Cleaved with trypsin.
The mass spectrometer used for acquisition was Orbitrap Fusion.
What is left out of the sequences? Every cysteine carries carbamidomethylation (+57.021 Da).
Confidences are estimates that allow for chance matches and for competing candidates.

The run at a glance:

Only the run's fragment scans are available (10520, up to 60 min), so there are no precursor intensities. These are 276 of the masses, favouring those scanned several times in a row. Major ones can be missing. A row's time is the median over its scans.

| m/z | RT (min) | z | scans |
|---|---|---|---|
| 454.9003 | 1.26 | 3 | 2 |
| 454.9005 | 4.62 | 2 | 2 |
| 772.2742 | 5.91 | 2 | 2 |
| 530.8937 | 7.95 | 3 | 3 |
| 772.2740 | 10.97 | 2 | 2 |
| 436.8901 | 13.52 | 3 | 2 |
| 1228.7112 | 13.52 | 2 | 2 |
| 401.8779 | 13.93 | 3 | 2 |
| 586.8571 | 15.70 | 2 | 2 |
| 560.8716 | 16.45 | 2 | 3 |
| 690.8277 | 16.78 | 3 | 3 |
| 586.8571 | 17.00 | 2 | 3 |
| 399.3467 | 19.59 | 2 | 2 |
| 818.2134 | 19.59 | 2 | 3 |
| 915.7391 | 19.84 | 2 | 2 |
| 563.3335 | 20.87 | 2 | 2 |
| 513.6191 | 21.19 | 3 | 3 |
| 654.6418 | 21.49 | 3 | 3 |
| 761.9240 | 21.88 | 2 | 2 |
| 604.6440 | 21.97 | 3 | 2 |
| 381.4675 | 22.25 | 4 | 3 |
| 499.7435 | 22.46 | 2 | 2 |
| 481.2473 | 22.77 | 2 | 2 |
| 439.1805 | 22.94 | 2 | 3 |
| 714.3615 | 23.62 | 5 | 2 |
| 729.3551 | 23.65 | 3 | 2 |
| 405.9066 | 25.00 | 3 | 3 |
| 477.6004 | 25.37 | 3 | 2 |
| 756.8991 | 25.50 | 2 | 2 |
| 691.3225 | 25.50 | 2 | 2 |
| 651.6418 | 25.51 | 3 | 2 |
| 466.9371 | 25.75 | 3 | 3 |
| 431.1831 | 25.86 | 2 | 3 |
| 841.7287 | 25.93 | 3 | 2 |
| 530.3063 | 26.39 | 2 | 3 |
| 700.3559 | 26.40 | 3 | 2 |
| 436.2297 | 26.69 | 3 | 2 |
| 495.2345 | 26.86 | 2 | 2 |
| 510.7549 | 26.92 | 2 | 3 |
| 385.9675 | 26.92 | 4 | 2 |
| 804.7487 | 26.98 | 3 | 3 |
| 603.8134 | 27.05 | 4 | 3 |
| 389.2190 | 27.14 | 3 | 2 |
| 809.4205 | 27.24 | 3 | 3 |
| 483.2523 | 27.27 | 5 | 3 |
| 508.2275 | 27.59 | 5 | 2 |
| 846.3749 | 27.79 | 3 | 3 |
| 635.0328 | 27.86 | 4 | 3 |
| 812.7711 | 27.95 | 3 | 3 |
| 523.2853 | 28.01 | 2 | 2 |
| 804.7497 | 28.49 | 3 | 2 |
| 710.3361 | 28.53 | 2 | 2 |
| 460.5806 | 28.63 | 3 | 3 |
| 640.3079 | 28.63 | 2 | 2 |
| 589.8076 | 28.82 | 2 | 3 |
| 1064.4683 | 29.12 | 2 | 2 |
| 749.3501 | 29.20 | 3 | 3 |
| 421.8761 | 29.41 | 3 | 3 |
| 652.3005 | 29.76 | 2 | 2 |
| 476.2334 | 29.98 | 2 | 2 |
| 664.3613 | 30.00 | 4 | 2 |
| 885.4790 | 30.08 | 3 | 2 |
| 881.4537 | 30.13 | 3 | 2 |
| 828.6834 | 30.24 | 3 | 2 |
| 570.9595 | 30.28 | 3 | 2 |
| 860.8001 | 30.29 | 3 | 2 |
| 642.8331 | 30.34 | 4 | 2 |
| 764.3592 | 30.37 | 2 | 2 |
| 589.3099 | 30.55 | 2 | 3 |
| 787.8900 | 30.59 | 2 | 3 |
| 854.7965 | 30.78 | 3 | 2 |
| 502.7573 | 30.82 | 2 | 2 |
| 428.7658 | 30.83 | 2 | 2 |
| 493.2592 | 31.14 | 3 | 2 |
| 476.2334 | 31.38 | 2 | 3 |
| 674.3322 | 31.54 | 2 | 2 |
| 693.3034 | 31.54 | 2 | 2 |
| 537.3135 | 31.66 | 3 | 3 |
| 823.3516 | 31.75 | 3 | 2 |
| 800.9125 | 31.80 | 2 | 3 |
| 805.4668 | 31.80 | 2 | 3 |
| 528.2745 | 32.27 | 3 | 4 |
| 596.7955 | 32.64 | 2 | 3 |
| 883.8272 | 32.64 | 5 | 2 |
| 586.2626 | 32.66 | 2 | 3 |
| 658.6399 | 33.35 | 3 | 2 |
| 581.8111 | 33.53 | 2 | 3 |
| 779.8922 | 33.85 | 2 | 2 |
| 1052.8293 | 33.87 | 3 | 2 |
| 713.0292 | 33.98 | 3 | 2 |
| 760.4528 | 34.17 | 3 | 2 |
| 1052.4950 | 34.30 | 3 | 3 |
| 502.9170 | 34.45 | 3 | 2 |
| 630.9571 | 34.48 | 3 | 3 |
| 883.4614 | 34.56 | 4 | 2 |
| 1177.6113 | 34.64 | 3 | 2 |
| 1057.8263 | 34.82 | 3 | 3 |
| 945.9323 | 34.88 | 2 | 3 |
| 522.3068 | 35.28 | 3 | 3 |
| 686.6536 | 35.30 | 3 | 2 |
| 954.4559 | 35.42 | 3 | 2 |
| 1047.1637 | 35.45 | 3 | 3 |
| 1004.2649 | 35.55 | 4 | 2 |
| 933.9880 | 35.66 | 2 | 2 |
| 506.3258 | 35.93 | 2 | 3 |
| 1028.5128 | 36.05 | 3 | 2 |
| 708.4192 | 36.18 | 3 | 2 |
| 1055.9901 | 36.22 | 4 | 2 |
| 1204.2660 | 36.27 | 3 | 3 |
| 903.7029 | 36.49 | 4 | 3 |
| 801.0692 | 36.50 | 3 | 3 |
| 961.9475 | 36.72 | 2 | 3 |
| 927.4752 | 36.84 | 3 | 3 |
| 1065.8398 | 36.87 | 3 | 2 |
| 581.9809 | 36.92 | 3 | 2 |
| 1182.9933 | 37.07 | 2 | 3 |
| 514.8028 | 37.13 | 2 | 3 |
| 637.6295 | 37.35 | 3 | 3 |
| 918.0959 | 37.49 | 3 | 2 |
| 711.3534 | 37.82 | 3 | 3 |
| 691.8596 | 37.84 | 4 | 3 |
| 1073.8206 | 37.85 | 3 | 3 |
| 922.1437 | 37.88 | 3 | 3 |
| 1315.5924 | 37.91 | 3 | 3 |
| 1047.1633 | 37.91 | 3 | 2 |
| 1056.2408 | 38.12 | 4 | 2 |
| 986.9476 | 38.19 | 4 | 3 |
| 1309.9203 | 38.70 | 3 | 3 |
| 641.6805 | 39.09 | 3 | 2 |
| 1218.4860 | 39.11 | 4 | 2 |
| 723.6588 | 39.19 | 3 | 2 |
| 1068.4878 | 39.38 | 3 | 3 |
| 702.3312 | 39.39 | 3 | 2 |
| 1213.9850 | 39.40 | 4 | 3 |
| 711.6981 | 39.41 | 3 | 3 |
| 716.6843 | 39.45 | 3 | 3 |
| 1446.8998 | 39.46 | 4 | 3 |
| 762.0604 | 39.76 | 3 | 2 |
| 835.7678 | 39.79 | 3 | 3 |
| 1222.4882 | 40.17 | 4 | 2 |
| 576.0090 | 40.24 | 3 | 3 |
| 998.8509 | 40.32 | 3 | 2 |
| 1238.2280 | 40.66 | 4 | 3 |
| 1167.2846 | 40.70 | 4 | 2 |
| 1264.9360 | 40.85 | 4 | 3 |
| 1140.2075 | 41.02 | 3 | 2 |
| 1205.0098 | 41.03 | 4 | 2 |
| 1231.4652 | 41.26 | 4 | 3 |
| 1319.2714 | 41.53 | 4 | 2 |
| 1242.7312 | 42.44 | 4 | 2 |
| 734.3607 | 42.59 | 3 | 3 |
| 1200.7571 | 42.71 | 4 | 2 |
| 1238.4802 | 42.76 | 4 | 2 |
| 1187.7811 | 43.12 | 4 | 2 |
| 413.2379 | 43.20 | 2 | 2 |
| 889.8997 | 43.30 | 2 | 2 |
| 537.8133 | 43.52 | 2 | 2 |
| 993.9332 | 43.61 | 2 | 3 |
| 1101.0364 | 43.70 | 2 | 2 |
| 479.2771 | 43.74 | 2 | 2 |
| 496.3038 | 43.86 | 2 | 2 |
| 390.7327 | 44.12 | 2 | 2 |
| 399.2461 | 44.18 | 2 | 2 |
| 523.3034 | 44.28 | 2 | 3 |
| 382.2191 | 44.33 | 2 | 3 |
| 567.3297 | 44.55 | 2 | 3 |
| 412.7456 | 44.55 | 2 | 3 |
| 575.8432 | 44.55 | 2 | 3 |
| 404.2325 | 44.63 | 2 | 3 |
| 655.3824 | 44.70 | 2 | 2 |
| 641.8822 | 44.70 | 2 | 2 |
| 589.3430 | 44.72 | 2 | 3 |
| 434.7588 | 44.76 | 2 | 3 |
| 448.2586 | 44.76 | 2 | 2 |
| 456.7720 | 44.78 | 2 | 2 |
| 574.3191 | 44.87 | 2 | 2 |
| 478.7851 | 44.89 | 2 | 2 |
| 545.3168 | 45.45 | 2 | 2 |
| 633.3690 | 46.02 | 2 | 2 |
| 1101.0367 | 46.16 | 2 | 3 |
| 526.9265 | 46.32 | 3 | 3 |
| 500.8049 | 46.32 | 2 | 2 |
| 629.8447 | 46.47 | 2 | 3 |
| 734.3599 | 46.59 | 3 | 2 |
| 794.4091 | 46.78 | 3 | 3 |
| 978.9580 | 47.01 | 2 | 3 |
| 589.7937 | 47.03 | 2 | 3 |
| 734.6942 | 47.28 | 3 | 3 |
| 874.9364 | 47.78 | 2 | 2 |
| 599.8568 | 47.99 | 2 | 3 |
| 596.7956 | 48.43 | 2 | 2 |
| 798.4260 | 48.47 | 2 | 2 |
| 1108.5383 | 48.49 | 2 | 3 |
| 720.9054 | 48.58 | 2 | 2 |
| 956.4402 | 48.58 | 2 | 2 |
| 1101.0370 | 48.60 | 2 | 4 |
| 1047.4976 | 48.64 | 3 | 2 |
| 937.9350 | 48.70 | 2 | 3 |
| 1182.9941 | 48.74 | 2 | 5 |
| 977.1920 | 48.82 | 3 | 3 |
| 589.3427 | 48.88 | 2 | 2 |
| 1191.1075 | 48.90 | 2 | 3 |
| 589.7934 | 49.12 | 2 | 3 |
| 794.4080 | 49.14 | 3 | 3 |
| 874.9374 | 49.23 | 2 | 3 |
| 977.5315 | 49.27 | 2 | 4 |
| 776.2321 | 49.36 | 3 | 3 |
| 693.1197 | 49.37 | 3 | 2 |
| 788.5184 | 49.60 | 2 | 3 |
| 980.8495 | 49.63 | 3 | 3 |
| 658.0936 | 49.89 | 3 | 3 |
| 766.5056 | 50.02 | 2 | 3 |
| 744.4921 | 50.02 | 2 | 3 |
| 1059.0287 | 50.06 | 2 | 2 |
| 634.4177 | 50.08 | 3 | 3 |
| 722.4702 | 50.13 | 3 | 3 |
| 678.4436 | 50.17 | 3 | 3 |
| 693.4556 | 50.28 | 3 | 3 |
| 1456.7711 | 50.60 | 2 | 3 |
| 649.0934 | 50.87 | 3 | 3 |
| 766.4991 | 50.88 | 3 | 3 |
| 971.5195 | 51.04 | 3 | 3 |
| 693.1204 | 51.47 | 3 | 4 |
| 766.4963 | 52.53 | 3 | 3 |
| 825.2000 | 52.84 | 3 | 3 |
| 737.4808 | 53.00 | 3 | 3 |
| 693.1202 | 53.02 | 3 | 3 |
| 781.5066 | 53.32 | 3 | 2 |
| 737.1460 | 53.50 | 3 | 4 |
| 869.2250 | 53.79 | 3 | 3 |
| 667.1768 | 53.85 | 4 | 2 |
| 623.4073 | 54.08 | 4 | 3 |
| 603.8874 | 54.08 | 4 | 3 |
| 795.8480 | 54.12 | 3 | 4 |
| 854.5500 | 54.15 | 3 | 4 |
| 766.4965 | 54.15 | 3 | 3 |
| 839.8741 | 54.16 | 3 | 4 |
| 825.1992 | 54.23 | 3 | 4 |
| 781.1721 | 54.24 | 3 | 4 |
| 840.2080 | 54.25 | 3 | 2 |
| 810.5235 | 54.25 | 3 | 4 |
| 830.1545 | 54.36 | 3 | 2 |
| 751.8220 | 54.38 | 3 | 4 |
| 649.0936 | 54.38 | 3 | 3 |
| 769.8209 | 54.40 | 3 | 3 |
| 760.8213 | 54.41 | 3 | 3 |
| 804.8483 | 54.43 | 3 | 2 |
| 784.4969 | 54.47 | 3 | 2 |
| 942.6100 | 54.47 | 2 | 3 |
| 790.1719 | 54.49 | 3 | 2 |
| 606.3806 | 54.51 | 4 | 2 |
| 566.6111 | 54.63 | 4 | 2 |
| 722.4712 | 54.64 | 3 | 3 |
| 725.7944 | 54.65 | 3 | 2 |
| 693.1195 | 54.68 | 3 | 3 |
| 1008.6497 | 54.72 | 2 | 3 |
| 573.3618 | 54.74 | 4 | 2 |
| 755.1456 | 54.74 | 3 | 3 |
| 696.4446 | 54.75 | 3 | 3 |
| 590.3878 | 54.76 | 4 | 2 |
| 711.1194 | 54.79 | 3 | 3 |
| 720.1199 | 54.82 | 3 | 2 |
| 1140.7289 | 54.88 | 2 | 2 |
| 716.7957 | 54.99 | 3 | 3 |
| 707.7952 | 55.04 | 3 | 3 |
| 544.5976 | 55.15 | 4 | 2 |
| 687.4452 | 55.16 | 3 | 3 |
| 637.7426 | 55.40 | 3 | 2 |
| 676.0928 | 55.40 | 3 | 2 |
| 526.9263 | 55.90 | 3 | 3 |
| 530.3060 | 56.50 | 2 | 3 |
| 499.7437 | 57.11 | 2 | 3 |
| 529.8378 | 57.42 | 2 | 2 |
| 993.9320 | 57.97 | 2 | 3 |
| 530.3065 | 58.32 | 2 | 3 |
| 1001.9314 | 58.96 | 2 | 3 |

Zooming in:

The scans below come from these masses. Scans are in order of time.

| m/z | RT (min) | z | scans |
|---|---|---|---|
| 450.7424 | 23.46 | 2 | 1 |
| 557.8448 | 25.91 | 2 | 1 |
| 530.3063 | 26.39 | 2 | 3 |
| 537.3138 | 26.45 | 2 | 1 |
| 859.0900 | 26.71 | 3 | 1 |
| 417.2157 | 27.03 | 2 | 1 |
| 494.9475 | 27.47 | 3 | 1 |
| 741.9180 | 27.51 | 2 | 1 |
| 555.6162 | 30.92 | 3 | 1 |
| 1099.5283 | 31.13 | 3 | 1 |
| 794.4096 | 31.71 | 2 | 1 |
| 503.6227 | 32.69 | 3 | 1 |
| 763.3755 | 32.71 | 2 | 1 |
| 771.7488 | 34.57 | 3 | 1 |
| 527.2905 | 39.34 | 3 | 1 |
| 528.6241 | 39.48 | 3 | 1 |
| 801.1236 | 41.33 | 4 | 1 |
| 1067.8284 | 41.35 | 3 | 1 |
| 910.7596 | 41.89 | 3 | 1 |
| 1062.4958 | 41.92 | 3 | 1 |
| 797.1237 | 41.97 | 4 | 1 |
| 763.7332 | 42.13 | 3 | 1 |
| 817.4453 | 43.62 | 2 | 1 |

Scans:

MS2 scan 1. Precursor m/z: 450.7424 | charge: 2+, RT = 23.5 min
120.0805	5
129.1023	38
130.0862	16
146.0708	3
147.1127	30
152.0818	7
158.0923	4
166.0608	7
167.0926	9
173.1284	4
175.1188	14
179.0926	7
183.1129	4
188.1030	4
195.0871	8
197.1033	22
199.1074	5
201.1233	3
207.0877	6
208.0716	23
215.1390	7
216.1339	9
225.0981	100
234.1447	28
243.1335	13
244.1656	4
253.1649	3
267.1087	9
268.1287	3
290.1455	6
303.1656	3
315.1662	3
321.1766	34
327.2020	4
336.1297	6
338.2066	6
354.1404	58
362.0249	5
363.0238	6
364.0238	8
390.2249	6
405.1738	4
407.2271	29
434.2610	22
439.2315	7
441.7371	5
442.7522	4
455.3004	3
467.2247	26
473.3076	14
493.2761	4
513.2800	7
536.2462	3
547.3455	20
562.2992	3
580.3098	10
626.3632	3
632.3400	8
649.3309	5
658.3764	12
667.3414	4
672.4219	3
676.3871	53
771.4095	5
Ranking:
  SHEILSSK (prob. 0.99)
Annotation: 129.10 = y1-H2O, 130.09 = y1-NH3, 147.11 = y1, 173.13 = LS-CO internal, 183.11 = LS-H2O internal, 197.10 = a2, 201.12 = LS internal, 207.09 = b2-H2O, 215.14 = EI-CO internal, 216.13 = y2-H2O, 225.10 = b2, 234.14 = y2, 243.13 = EI internal, 267.11 = HE internal, 303.17 = y3-H2O, 321.18 = y3, 336.13 = b3-H2O, 354.14 = b3, 407.23 = y7^2, 434.26 = y4, 439.23 = a4, 441.74 = parent-H2O^2, 467.22 = b4, 493.28 = HEIL internal, 547.35 = y5, 562.30 = b5-H2O, 580.31 = b5, 649.33 = b6-H2O, 658.38 = y6-H2O, 667.34 = b6, 676.39 = y6

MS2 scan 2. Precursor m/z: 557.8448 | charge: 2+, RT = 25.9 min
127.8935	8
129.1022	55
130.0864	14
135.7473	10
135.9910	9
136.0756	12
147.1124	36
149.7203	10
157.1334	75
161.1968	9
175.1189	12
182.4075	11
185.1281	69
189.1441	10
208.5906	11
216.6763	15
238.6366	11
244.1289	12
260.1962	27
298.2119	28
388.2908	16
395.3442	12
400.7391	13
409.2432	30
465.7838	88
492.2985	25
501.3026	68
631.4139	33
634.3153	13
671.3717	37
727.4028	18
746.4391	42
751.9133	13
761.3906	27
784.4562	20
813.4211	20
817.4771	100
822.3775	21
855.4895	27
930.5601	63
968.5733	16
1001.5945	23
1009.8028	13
Ranking:
  LALADKDKLK (prob. 0.99)
Annotation: 129.10 = y1-H2O, 130.09 = y1-NH3, 147.11 = y1, 157.13 = a2, 185.13 = b2, 244.13 = DK internal, 260.20 = y2, 298.21 = b3, 388.29 = y3, 409.24 = y7^2, 465.78 = y8^2, 492.30 = y9-H2O^2, 501.30 = y9^2, 631.41 = y5, 727.40 = b7, 746.44 = y6, 817.48 = y7, 855.49 = b8, 930.56 = y8, 968.57 = b9, 1001.59 = y9

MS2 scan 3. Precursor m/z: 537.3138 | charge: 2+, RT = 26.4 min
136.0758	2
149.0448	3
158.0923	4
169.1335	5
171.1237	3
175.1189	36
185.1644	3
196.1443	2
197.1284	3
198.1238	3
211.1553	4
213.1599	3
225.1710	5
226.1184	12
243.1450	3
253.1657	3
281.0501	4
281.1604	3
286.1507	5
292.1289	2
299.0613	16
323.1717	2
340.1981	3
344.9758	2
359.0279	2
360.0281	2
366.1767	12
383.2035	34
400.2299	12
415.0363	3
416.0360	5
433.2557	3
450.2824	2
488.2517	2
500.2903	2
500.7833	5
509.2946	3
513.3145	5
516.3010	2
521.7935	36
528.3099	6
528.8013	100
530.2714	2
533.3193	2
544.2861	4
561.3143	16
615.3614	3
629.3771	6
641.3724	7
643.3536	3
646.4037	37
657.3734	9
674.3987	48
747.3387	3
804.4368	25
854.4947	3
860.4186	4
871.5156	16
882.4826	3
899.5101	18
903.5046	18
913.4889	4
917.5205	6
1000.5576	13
Ranking:
  R(me)VYQIPQR (prob. 0.90)
Annotation: 136.08 = Imm-Y, 158.09 = y1-NH3, 175.12 = y1, 198.12 = PQ-CO internal, 226.12 = PQ internal, 253.17 = b2-NH3, 281.16 = b4^2, 286.15 = y2-NH3, 292.13 = YQ internal, 383.20 = y3-NH3, 400.23 = y3, 433.26 = b3, 513.31 = y4, 528.31 = parent-H2O^2, 528.80 = parent-NH3^2, 533.32 = a4, 544.29 = b4-NH3, 561.31 = b4, 641.37 = y5, 646.40 = a5, 657.37 = b5-NH3, 674.40 = b5, 804.44 = y6, 871.52 = a7, 882.48 = b7-NH3, 899.51 = b7, 903.50 = y7

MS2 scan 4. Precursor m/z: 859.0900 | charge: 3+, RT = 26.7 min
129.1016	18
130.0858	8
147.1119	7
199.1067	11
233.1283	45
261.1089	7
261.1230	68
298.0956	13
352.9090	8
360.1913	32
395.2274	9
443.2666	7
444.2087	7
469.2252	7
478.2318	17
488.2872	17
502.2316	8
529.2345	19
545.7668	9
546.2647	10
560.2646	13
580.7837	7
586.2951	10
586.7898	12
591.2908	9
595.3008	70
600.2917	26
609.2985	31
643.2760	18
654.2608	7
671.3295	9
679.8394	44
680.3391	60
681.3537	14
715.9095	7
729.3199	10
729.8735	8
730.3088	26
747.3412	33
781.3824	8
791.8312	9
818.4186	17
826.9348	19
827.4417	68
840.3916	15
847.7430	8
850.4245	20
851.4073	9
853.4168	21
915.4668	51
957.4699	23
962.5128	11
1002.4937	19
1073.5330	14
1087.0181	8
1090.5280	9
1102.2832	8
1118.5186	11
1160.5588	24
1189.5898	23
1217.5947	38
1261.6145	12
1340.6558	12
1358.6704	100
Ranking:
  QREDNSKPYVPTSASPHTNATFK (prob. 0.99)
Annotation: 129.10 = y1-H2O, 130.09 = y1-NH3, 147.11 = y1, 199.11 = PT internal, 233.13 = PY-CO internal, 261.12 = PY internal, 360.19 = PYV internal, 395.23 = y3, 444.21 = PTSAS internal, 469.23 = b8-H2O^2, 478.23 = b8^2, 488.29 = KPYV internal, 529.23 = b4, 580.78 = y11^2, 600.29 = b10-H2O^2, 609.30 = b10^2, 643.28 = b5, 671.33 = y13-NH3^2, 679.84 = y13^2, 680.34 = y13^2 iso1, 681.35 = y6, 730.31 = b6, 818.42 = y7, 840.39 = b7-H2O, 850.42 = y16-H2O^2, 853.42 = parent-NH3^3, 915.47 = y8, 1002.49 = y9, 1073.53 = y10, 1090.53 = a9, 1118.52 = b9, 1160.56 = y11, 1189.59 = a10, 1217.59 = b10, 1261.61 = y12, 1340.66 = y13-H2O, 1358.67 = y13

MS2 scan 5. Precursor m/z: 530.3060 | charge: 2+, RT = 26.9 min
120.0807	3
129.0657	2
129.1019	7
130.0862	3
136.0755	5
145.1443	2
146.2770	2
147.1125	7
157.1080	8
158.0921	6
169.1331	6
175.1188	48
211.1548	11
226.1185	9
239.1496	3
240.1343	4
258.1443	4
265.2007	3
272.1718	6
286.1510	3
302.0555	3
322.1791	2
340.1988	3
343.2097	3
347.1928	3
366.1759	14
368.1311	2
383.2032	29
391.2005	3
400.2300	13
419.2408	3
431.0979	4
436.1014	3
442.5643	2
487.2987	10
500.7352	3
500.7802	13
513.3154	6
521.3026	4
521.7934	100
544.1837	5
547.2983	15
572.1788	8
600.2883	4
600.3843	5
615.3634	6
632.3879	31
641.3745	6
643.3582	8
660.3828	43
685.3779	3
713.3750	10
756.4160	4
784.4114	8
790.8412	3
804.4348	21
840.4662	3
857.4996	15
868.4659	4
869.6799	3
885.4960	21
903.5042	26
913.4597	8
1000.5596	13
Against scan 3, this peptide measures about 14.02 Da lighter. Recurring here: scan 3's y1, y3, y4, y5, y6 and y7. Shifted by that mass: that scan's b3 to 419.24, b4 to 547.30, b5 to 660.38, b7 to 885.50.
Ranking:
  RVYQIPQR (prob. 0.99)
Annotation: 136.08 = Imm-Y, 157.11 = y1-H2O, 158.09 = y1-NH3, 175.12 = y1, 226.12 = PQ internal, 239.15 = b2-NH3, 286.15 = y2-NH3, 322.18 = b5-NH3^2, 383.20 = y3-NH3, 391.20 = VYQ internal, 400.23 = y3, 419.24 = b3, 513.32 = y4, 521.30 = parent-H2O^2, 521.79 = parent-NH3^2, 547.30 = b4, 632.39 = a5, 641.37 = y5, 643.36 = b5-NH3, 660.38 = b5, 804.43 = y6, 857.50 = a7, 868.47 = b7-NH3, 885.50 = b7, 903.50 = y7

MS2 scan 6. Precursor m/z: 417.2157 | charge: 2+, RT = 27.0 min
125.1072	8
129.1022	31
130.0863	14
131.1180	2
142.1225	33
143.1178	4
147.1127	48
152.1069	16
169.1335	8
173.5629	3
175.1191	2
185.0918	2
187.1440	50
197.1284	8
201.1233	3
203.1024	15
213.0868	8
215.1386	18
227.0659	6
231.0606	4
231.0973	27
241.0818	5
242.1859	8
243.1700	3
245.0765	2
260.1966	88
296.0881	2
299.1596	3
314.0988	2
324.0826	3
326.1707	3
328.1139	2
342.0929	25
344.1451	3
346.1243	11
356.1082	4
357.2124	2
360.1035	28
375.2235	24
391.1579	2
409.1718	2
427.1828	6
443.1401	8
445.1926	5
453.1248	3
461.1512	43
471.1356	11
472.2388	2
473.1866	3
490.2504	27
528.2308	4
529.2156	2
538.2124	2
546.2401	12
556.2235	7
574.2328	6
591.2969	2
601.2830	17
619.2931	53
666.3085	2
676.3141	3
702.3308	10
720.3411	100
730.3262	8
Ranking:
  LTEDDLK (prob. 0.60)
  LTDEDLK (prob. 0.15)
Annotation for the leading candidate: 129.10 = y1-H2O, 130.09 = y1-NH3, 147.11 = y1, 187.14 = a2, 197.13 = b2-H2O, 203.10 = TE-CO internal, 213.09 = TE-H2O internal, 215.14 = b2, 227.07 = ED-H2O internal, 231.06 = DD internal, 231.10 = TE internal, 242.19 = y2-H2O, 243.17 = y2-NH3, 245.08 = ED internal, 260.20 = y2, 326.17 = b3-H2O, 328.11 = TED-H2O internal, 342.09 = EDD-H2O internal, 344.15 = DDL internal, 346.12 = TED internal, 357.21 = y3-H2O, 360.10 = EDD internal, 375.22 = y3, 461.15 = TEDD internal, 472.24 = y4-H2O, 473.19 = EDDL internal, 490.25 = y4, 546.24 = a5, 556.22 = b5-H2O, 574.23 = b5, 601.28 = y5-H2O, 619.29 = y5, 702.33 = y6-H2O, 720.34 = y6

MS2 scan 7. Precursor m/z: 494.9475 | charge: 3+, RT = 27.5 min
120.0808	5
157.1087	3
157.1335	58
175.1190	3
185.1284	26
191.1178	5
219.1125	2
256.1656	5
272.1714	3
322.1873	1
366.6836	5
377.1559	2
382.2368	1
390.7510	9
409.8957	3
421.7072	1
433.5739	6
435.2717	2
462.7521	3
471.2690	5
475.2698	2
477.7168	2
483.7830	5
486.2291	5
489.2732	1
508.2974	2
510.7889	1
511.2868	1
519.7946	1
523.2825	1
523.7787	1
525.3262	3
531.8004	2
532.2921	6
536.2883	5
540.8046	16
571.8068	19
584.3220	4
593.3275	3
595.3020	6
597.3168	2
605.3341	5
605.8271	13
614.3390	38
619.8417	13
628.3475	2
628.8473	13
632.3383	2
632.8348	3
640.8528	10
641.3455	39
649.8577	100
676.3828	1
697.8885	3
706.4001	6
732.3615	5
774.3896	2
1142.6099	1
Ranking:
  ALAFNGEVRPRPR (prob. 0.99)
Annotation: 120.08 = Imm-F, 157.11 = y1-H2O, 157.13 = a2, 175.12 = y1, 185.13 = b2, 191.12 = AF-CO internal, 219.11 = AF internal, 256.17 = b3, 272.17 = y2, 382.24 = y6-NH3^2, 390.75 = y6^2, 409.90 = y10^3, 433.57 = y11^3, 471.27 = y12^3, 475.27 = y8-NH3^2, 483.78 = y8^2, 489.27 = parent-NH3^3, 508.30 = y4-NH3, 525.33 = y4, 531.80 = y9-H2O^2, 532.29 = y9-NH3^2, 540.80 = y9^2, 605.33 = y10-H2O^2, 605.83 = y10-NH3^2, 614.34 = y10^2, 640.85 = y11-H2O^2, 641.35 = y11-NH3^2, 649.86 = y11^2, 697.89 = y12-NH3^2, 706.40 = y12^2

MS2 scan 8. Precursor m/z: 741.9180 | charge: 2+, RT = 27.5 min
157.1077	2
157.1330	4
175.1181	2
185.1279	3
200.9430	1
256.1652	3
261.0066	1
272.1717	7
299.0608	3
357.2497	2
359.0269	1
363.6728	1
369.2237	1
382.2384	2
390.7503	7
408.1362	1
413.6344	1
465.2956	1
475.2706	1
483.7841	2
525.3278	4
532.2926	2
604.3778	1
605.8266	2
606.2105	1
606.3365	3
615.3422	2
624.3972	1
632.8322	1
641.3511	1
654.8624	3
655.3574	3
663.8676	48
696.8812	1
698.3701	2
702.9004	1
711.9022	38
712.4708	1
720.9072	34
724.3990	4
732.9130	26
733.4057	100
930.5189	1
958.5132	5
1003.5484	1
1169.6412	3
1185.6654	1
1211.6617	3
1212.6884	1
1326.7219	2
Same neutral mass as scan 7, in a different charge state and at about the same time. Recurring here: that scan's b2, b3, y1, y2, y4, y6^2 and y8^2.
Ranking:
  ALAFNGEVRPRPR (prob. 0.99)
Annotation: 157.11 = y1-H2O, 157.13 = a2, 175.12 = y1, 185.13 = b2, 256.17 = b3, 272.17 = y2, 382.24 = y6-NH3^2, 390.75 = y6^2, 475.27 = y8-NH3^2, 483.78 = y8^2, 525.33 = y4, 532.29 = y9-NH3^2, 605.83 = y10-NH3^2, 606.34 = b11^2, 641.35 = y11-NH3^2, 654.86 = b12^2, 732.91 = parent-H2O^2, 733.41 = parent-NH3^2, 930.52 = a9, 958.51 = b9, 1211.66 = b11

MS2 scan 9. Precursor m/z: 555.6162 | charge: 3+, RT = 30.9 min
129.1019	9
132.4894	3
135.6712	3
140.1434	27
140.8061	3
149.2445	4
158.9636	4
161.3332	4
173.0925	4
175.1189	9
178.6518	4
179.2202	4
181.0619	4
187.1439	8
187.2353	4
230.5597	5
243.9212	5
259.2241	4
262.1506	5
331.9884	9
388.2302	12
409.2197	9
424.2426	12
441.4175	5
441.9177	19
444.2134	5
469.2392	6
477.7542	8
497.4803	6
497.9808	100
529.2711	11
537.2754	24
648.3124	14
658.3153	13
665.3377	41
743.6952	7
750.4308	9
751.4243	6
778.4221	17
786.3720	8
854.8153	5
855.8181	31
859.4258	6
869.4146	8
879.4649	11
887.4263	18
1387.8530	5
Ranking:
  SRLGDEQTLQQFSR (prob. 0.99)
Annotation: 175.12 = y1, 262.15 = y2, 409.22 = y3, 444.21 = b8^2, 529.27 = b5, 537.28 = y4, 648.31 = y5-NH3, 658.32 = b6, 665.34 = y5, 778.42 = y6, 786.37 = b7, 859.43 = a8, 869.41 = b8-H2O, 879.46 = y7, 887.43 = b8

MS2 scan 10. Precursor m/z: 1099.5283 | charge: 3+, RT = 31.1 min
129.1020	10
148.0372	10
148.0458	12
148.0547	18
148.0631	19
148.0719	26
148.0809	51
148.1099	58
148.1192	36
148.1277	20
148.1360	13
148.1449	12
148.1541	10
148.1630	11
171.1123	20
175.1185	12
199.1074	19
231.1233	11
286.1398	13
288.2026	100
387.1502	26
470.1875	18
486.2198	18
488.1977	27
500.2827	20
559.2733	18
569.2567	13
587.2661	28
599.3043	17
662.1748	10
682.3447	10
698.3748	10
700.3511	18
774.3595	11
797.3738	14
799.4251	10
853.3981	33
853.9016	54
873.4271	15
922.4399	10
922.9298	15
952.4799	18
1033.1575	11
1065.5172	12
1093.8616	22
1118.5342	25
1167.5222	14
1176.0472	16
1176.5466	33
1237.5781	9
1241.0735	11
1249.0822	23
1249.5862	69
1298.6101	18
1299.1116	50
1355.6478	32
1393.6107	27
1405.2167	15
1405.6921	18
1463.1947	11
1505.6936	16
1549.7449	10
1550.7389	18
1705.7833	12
Ranking:
  TPSSDVLVFDYTKHPSKPEPSGECHPDLR with an M+1 precursor (prob. 0.90)
Annotation: 171.11 = a2, 175.12 = y1, 199.11 = b2, 286.14 = b3, 288.20 = y2, 387.15 = PSSD internal, 470.19 = b5-H2O, 486.22 = PSSDV internal, 488.20 = b5, 500.28 = y4, 559.27 = a6, 569.26 = b6-H2O, 587.27 = b6, 599.30 = PSSDVL internal, 682.34 = b7-H2O, 700.35 = b7, 797.37 = y6, 799.43 = b8, 853.40 = y15^2, 853.90 = y15^2 iso1, 1033.16 = y27^3, 1065.52 = y28^3, 1167.52 = y10, 1249.08 = y21^2, 1249.59 = y21^2 iso1, 1298.61 = y22^2, 1299.11 = y22^2 iso1, 1393.61 = y12, 1705.78 = y15

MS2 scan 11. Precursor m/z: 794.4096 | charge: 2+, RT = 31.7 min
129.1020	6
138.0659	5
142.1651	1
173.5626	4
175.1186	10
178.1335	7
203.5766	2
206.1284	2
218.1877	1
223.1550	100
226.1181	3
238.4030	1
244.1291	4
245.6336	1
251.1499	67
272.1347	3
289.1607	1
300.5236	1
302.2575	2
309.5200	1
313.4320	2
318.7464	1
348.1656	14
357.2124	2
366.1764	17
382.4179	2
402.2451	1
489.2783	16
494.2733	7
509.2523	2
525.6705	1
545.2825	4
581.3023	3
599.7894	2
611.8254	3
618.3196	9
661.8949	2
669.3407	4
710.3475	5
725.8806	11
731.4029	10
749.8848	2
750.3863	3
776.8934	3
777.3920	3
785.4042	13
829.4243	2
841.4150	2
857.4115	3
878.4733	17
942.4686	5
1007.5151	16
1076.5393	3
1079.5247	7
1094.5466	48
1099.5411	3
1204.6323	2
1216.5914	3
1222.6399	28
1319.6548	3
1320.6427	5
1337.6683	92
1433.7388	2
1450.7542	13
Ranking:
  HIDKSEFLESLNR (prob. 0.99)
Annotation: 175.12 = y1, 223.16 = a2, 244.13 = DK internal, 251.15 = b2, 272.13 = y2-NH3, 289.16 = y2, 348.17 = b3-H2O, 357.21 = IDK internal, 366.18 = b3, 402.25 = y3, 489.28 = y4, 494.27 = b4, 581.30 = b5, 611.83 = y10^2, 618.32 = y5, 669.34 = y11^2, 710.35 = b6, 725.88 = y12^2, 731.40 = y6, 785.40 = parent-H2O^2, 829.42 = a7, 857.41 = b7, 878.47 = y7, 1007.52 = y8, 1076.54 = y9-H2O, 1094.55 = y9, 1099.54 = b9, 1204.63 = y10-H2O, 1222.64 = y10, 1319.65 = y11-H2O, 1320.64 = y11-NH3, 1337.67 = y11, 1450.75 = y12

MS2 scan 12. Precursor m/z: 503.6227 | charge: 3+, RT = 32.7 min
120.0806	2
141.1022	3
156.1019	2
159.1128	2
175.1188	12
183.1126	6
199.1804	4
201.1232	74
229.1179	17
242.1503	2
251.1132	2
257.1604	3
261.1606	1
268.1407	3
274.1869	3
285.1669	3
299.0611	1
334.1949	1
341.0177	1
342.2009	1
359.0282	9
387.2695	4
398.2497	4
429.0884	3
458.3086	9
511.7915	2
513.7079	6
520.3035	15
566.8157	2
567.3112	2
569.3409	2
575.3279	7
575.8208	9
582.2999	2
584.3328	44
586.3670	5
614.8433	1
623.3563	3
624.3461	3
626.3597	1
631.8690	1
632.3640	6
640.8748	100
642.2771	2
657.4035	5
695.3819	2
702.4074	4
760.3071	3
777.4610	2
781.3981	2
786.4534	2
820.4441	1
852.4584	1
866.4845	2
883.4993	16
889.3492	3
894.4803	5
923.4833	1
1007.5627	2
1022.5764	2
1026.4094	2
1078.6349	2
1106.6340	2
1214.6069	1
Ranking:
  DLLQRPEAQAIVR (prob. 0.99)
Annotation: 175.12 = y1, 201.12 = a2, 229.12 = b2, 242.15 = LQ internal, 257.16 = y2-NH3, 274.19 = y2, 285.17 = QR internal, 342.20 = b3, 387.27 = y3, 398.25 = LQR internal, 458.31 = y4, 511.79 = y9-NH3^2, 520.30 = y9^2, 569.34 = y5-NH3, 575.33 = y10-H2O^2, 575.82 = y10-NH3^2, 584.33 = y10^2, 586.37 = y5, 626.36 = b5, 631.87 = y11-H2O^2, 632.36 = y11-NH3^2, 640.87 = y11^2, 657.40 = y6, 786.45 = y7, 852.46 = b7, 883.50 = y8, 1022.58 = y9-NH3

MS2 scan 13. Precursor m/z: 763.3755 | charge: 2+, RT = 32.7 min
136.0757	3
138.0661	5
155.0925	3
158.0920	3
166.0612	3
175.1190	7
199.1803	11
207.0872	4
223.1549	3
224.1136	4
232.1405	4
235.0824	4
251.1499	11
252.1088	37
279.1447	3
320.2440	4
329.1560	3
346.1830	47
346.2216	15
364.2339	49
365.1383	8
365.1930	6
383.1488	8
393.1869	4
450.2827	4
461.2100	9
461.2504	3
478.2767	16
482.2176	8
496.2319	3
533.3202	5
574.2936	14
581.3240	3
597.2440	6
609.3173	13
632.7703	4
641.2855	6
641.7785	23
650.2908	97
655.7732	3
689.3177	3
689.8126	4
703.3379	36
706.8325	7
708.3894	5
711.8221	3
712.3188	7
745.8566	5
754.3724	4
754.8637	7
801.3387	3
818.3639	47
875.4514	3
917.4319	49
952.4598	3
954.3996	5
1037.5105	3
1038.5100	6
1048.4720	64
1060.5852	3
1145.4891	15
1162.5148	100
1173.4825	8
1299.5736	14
Ranking: no reliable match

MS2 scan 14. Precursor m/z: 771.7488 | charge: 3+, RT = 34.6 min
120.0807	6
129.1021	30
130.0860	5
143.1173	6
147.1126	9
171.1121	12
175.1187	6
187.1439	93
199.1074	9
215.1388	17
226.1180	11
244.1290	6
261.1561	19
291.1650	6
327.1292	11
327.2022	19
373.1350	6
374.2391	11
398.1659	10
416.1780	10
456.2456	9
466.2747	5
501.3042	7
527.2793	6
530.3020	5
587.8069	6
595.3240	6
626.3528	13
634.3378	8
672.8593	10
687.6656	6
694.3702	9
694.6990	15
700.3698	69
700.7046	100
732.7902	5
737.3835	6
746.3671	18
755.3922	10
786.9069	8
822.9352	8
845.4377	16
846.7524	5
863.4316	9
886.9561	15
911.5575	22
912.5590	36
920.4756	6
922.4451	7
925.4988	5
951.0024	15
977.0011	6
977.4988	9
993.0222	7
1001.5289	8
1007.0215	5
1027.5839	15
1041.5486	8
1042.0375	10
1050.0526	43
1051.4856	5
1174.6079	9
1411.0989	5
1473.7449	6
Ranking:
  TLPTKEAVEGLSNKVNEELNK (prob. 0.99)
Annotation: 129.10 = y1-H2O, 130.09 = y1-NH3, 147.11 = y1, 187.14 = a2, 215.14 = b2, 244.13 = y2-NH3, 261.16 = y2, 327.20 = PTK internal, 373.14 = NEE internal, 374.24 = y3, 456.25 = PTKE internal, 527.28 = PTKEA internal, 587.81 = y10^2, 626.35 = PTKEAV internal, 672.86 = y12^2, 700.37 = y19^3, 700.70 = y19^3 iso1, 737.38 = y13^2, 746.37 = y6, 845.44 = y7, 886.96 = y16^2, 951.00 = y17^2, 993.02 = y18-NH3^2, 1001.53 = y18^2, 1041.55 = y19-NH3^2, 1050.05 = y19^2, 1174.61 = y10, 1473.74 = y13

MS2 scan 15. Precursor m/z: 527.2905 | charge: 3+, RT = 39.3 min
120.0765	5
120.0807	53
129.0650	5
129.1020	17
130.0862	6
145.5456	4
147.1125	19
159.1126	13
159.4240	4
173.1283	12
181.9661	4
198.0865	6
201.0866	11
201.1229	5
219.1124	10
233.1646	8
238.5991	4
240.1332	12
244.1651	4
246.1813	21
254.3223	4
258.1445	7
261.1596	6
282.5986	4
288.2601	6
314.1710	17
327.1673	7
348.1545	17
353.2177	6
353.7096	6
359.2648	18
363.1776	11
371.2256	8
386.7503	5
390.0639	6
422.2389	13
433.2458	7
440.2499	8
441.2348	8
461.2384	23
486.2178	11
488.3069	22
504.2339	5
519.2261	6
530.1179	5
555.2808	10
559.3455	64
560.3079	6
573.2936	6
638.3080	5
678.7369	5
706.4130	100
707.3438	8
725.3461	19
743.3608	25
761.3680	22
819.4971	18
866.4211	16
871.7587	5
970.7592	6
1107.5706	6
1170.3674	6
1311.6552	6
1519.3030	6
Ranking:
  EKISDTSLFAELVK (prob. 0.99)
Annotation: 120.08 = Imm-F, 129.10 = y1-H2O, 130.09 = y1-NH3, 147.11 = y1, 173.13 = IS-CO internal, 201.09 = AE internal, 201.12 = IS internal, 219.11 = FA internal, 233.16 = LF-CO internal, 240.13 = b2-H2O, 246.18 = y2, 258.14 = b2, 261.16 = LF internal, 314.17 = AEL internal, 348.15 = FAE internal, 353.22 = b3-H2O, 353.71 = y6^2, 359.26 = y3, 371.23 = b3, 440.25 = b4-H2O, 441.23 = b4-NH3, 461.24 = LFAE internal, 488.31 = y4, 555.28 = b5-H2O, 559.35 = y5, 706.41 = y6, 743.36 = b7-H2O, 761.37 = b7, 819.50 = y7

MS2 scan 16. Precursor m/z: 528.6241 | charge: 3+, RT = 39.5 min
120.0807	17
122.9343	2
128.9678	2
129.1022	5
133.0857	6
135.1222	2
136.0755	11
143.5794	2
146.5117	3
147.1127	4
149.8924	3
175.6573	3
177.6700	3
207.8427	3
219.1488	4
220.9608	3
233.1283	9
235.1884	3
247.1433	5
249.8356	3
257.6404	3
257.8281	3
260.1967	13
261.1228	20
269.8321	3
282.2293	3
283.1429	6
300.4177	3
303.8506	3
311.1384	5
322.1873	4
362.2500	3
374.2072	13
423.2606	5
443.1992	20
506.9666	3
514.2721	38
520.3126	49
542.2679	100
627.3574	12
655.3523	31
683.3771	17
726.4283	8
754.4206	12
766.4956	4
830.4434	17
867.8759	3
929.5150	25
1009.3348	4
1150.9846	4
Ranking:
  DRGNVIVFYPYLK (prob. 0.99)
Annotation: 120.08 = Imm-F, 129.10 = y1-H2O, 136.08 = Imm-Y, 147.11 = y1, 219.15 = VF-CO internal, 233.13 = YP-CO internal, 247.14 = VF internal, 260.20 = y2, 261.12 = YP internal, 283.14 = FY-CO internal, 311.14 = FY internal, 374.21 = PYL internal, 423.26 = y3, 443.20 = b4, 514.27 = a5, 520.31 = y4, 542.27 = b5, 627.36 = a6, 655.35 = b6, 683.38 = y5, 726.43 = a7, 754.42 = b7, 830.44 = y6, 929.52 = y7

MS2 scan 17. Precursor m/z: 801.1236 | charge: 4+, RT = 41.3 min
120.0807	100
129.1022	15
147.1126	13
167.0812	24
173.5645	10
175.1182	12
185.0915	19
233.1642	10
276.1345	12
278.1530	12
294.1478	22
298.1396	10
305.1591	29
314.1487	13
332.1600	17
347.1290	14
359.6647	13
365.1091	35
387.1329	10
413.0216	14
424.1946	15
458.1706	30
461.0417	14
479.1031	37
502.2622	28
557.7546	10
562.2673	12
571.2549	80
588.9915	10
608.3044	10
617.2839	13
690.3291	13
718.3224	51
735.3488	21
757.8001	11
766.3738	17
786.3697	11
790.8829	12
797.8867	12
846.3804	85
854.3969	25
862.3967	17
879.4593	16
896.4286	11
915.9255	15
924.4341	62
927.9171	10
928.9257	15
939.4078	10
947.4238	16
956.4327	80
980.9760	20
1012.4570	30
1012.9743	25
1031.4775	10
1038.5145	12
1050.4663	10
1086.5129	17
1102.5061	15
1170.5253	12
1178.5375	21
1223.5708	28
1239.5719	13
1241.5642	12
Ranking:
  CPEALFQPSFLGMEANGIHETTYNSIM(ox)K (prob. 0.98)
Annotation: 120.08 = Imm-F, 129.10 = y1-H2O, 147.11 = y1, 167.08 = PS-H2O internal, 185.09 = PS internal, 276.13 = FQ internal, 294.15 = y2, 298.14 = PEA internal, 314.15 = PSF-H2O internal, 332.16 = PSF internal, 387.13 = b3, 458.17 = b4, 502.26 = PSFLG internal, 571.25 = b5, 608.30 = y5, 690.33 = a6, 718.32 = b6, 797.89 = y14^2, 846.38 = b7, 862.40 = y15^2, 924.43 = y17-CH4SO^2, 927.92 = y16^2, 947.42 = y17-H2O^2, 956.43 = y17^2, 980.98 = y18-CH4SO^2, 1012.46 = b9-H2O, 1012.97 = y18^2, 1038.51 = y9-CH4SO, 1086.51 = y19^2, 1102.51 = y9, 1239.57 = y10

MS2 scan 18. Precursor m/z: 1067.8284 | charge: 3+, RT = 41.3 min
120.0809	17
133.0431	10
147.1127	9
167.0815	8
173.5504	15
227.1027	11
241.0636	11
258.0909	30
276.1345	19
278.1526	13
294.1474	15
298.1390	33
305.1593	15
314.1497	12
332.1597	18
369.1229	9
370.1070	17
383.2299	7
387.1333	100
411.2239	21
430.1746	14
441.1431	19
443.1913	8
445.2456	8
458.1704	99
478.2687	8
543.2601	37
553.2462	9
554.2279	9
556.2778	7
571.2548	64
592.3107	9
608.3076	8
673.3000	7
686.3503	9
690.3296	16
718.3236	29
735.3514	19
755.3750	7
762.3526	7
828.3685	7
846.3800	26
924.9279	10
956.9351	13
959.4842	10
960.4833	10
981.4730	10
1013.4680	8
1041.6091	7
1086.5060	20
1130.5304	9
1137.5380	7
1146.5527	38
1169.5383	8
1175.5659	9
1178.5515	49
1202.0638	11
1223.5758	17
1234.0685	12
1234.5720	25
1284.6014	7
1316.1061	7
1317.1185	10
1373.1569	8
Same neutral mass as scan 17, in a different charge state and at about the same time. A modification may sit on another residue here, which would move the fragments between the two sites. Recurring here: scan 17's b3, b4, b5, b6, b7 and y1.
Ranking:
  CPEALFQPSFLGM(ox)EANGIHETTYNSIMK (prob. 0.90)
Annotation: 120.08 = Imm-F, 133.04 = a1, 147.11 = y1, 227.10 = PE internal, 258.09 = b2, 276.13 = FQ internal, 278.15 = y2, 298.14 = PEA internal, 314.15 = PSF-H2O internal, 332.16 = PSF internal, 369.12 = b3-H2O, 387.13 = b3, 411.22 = PEAL internal, 430.17 = a4, 445.25 = PSFL internal, 458.17 = b4, 478.27 = y4, 543.26 = a5, 553.25 = b5-H2O, 571.25 = b5, 592.31 = y5, 686.35 = PEALFQ internal, 690.33 = a6, 718.32 = b6, 755.38 = y6, 828.37 = b7-H2O, 846.38 = b7, 1086.51 = y9, 1146.55 = y21-CH4SO^2, 1169.54 = y21-H2O^2, 1178.55 = y21^2, 1223.58 = y10, 1234.07 = y22-NH3^2, 1234.57 = y22-NH3^2 iso1, 1316.11 = y23^2

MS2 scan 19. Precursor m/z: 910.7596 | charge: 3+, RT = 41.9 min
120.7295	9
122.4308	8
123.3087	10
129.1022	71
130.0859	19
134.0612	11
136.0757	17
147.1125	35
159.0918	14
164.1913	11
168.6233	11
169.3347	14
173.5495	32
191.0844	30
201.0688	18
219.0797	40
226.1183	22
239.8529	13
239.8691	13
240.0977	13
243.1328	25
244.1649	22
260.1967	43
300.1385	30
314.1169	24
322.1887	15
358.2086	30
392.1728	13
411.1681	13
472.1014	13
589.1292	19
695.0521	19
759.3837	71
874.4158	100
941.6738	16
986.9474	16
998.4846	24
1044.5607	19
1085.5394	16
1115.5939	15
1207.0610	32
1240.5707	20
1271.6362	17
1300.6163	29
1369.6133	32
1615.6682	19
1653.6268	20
Ranking:
  MSVEDFDRLFEMDKIDGPSEEIK (prob. 0.90)
Annotation: 129.10 = y1-H2O, 130.09 = y1-NH3, 147.11 = y1, 191.08 = a2, 201.07 = b2-H2O, 219.08 = b2, 243.13 = EI internal, 260.20 = y2, 300.14 = b3-H2O, 759.38 = y7, 874.42 = y8, 1115.59 = y10, 1207.06 = y20^2, 1240.57 = b10, 1369.61 = b11, 1615.67 = b13

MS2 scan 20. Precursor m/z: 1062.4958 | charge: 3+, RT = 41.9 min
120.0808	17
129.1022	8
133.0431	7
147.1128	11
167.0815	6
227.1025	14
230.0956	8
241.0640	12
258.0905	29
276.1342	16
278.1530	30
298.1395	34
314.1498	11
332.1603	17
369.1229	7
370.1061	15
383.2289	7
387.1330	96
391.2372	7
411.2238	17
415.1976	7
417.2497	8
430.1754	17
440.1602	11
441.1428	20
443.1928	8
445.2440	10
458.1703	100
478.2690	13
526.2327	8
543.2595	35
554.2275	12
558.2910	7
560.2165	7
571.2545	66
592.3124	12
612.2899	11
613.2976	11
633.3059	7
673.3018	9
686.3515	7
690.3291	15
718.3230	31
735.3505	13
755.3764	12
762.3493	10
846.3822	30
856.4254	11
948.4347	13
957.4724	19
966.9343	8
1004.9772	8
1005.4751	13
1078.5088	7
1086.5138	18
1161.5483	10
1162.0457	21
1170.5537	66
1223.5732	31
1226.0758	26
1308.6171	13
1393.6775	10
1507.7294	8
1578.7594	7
Relative to scan 18, the neutral mass is about 16.00 Da lighter. Shared peaks include that scan's b7, y1, y2, y4, y5, y6, y9 and y10. Shifted by that mass, divided by the ion's charge: scan 18's y21^2 to 1170.55.
Ranking:
  CPEALFQPSFLGMEANGIHETTYNSIMK (prob. 0.99)
Annotation: 120.08 = Imm-F, 129.10 = y1-H2O, 133.04 = a1, 147.11 = y1, 227.10 = PE internal, 230.10 = a2, 258.09 = b2, 276.13 = FQ internal, 278.15 = y2, 298.14 = PEA internal, 314.15 = PSF-H2O internal, 332.16 = PSF internal, 369.12 = b3-H2O, 387.13 = b3, 391.24 = y3, 411.22 = PEAL internal, 430.18 = a4, 440.16 = b4-H2O, 445.24 = PSFL internal, 458.17 = b4, 478.27 = y4, 543.26 = a5, 558.29 = PEALF internal, 571.25 = b5, 592.31 = y5, 612.29 = y10^2, 633.31 = PSFLGM internal, 686.35 = PEALFQ internal, 690.33 = a6, 718.32 = b6, 755.38 = y6, 846.38 = b7, 856.43 = y7, 948.43 = y17^2, 957.47 = y8, 1004.98 = y18^2, 1005.48 = y18^2 iso1, 1078.51 = y19^2, 1086.51 = y9, 1161.55 = y21-H2O^2, 1162.05 = y21-NH3^2, 1170.55 = y21^2, 1223.57 = y10, 1226.08 = y22-NH3^2, 1393.68 = y12, 1507.73 = y13, 1578.76 = y14

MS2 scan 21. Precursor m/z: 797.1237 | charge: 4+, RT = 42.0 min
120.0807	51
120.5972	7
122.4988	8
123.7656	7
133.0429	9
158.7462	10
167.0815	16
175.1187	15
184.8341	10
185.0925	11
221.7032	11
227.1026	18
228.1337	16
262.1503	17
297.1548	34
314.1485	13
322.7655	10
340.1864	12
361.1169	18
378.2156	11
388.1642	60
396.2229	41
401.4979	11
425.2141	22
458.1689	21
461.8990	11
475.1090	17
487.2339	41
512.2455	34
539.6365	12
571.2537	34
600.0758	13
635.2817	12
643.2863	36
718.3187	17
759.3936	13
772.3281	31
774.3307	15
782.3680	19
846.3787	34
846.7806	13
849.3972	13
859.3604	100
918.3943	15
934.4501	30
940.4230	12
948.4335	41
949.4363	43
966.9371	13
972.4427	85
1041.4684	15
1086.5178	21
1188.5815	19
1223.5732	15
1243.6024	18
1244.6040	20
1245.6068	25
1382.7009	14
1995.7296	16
The same neutral mass as scan 20, in a different charge state and at about the same time. Recurring here: scan 20's b4, b5, b6, b7, y9, y10 and y17^2.
Ranking:
  CPEALFQPSFLGMEANGIHETTYNSIMK (prob. 0.90)
Annotation: 120.08 = Imm-F, 133.04 = a1, 458.17 = b4, 571.25 = b5, 718.32 = b6, 846.38 = b7, 948.43 = y17^2, 1041.47 = b19-H2O^2, 1086.52 = y9, 1223.57 = y10

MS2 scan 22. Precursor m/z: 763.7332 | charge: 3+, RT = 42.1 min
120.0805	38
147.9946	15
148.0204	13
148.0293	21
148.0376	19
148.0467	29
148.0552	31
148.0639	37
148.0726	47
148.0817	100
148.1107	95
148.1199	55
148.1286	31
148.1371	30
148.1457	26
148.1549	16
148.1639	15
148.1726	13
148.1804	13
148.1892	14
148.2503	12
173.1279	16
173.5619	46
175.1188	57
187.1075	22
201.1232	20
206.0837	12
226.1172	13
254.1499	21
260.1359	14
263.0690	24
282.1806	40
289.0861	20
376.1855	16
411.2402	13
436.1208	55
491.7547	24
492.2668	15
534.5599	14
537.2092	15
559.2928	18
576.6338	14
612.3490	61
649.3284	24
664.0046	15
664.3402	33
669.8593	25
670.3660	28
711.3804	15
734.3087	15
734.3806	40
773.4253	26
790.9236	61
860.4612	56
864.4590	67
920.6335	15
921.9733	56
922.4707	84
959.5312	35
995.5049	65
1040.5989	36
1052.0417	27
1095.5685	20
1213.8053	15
Ranking:
  VSLFDFLEDKLPNVPERDR (prob. 0.99)
Annotation: 120.08 = Imm-F, 175.12 = y1, 187.11 = b2, 282.18 = b3-H2O, 376.19 = LFD internal, 491.75 = y8^2, 612.35 = y10^2, 664.00 = y16^3, 664.34 = y16^3 iso1, 669.86 = y11^2, 670.37 = y11^2 iso1, 734.38 = y12^2, 790.92 = y13^2, 864.46 = y14^2, 921.97 = y15^2, 922.47 = b16^2, 995.50 = y16^2, 1052.04 = y17^2, 1095.57 = y18^2

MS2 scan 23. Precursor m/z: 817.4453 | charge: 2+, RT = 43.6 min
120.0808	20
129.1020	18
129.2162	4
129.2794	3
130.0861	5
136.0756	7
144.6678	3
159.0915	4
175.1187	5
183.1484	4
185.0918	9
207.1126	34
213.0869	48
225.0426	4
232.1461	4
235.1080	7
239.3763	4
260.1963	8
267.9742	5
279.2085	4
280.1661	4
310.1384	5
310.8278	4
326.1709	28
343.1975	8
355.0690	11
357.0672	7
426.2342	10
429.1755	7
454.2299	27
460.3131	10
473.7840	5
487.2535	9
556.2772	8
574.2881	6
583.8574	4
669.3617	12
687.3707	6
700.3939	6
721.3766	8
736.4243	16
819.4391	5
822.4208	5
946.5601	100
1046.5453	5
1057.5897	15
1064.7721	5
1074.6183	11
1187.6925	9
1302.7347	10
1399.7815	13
Ranking:
  SFPDLQPIFESILK (prob. 0.99)
Annotation: 120.08 = Imm-F, 129.10 = y1-H2O, 130.09 = y1-NH3, 185.09 = PD-CO internal, 207.11 = a2, 213.09 = PD internal, 235.11 = b2, 260.20 = y2, 326.17 = PDL internal, 429.18 = b4-H2O, 454.23 = PDLQ internal, 460.31 = y4, 473.78 = y8^2, 487.25 = PIFE internal, 574.29 = PIFES internal, 687.37 = PIFESI internal, 700.39 = y12^2, 736.42 = y6, 946.56 = y8, 1057.59 = y9-NH3, 1074.62 = y9, 1187.69 = y10, 1302.73 = y11, 1399.78 = y12

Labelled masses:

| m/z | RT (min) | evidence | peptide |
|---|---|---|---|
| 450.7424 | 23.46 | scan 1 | SHEILSSK |
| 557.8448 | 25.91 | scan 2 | LALADKDKLK |
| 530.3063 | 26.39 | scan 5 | RVYQIPQR |
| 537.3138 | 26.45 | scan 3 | R(me)VYQIPQR |
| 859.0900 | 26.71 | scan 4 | QREDNSKPYVPTSASPHTNATFK |
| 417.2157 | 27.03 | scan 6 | LTEDDLK (uncertain) |
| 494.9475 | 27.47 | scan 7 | ALAFNGEVRPRPR |
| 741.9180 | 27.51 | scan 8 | ALAFNGEVRPRPR |
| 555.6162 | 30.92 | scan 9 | SRLGDEQTLQQFSR |
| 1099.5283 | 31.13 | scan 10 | TPSSDVLVFDYTKHPSKPEPSGECHPDLR with an M+1 precursor |
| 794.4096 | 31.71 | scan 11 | HIDKSEFLESLNR |
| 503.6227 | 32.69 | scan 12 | DLLQRPEAQAIVR |
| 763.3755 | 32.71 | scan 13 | not assigned |
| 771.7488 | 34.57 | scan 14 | TLPTKEAVEGLSNKVNEELNK |
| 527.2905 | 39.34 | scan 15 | EKISDTSLFAELVK |
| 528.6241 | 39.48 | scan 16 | DRGNVIVFYPYLK |
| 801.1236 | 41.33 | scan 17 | CPEALFQPSFLGMEANGIHETTYNSIM(ox)K |
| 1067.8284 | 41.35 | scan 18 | CPEALFQPSFLGM(ox)EANGIHETTYNSIMK |
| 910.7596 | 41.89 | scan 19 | MSVEDFDRLFEMDKIDGPSEEIK |
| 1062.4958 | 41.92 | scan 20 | CPEALFQPSFLGMEANGIHETTYNSIMK |
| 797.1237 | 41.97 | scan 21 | CPEALFQPSFLGMEANGIHETTYNSIMK |
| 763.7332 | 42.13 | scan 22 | VSLFDFLEDKLPNVPERDR |
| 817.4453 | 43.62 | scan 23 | SFPDLQPIFESILK |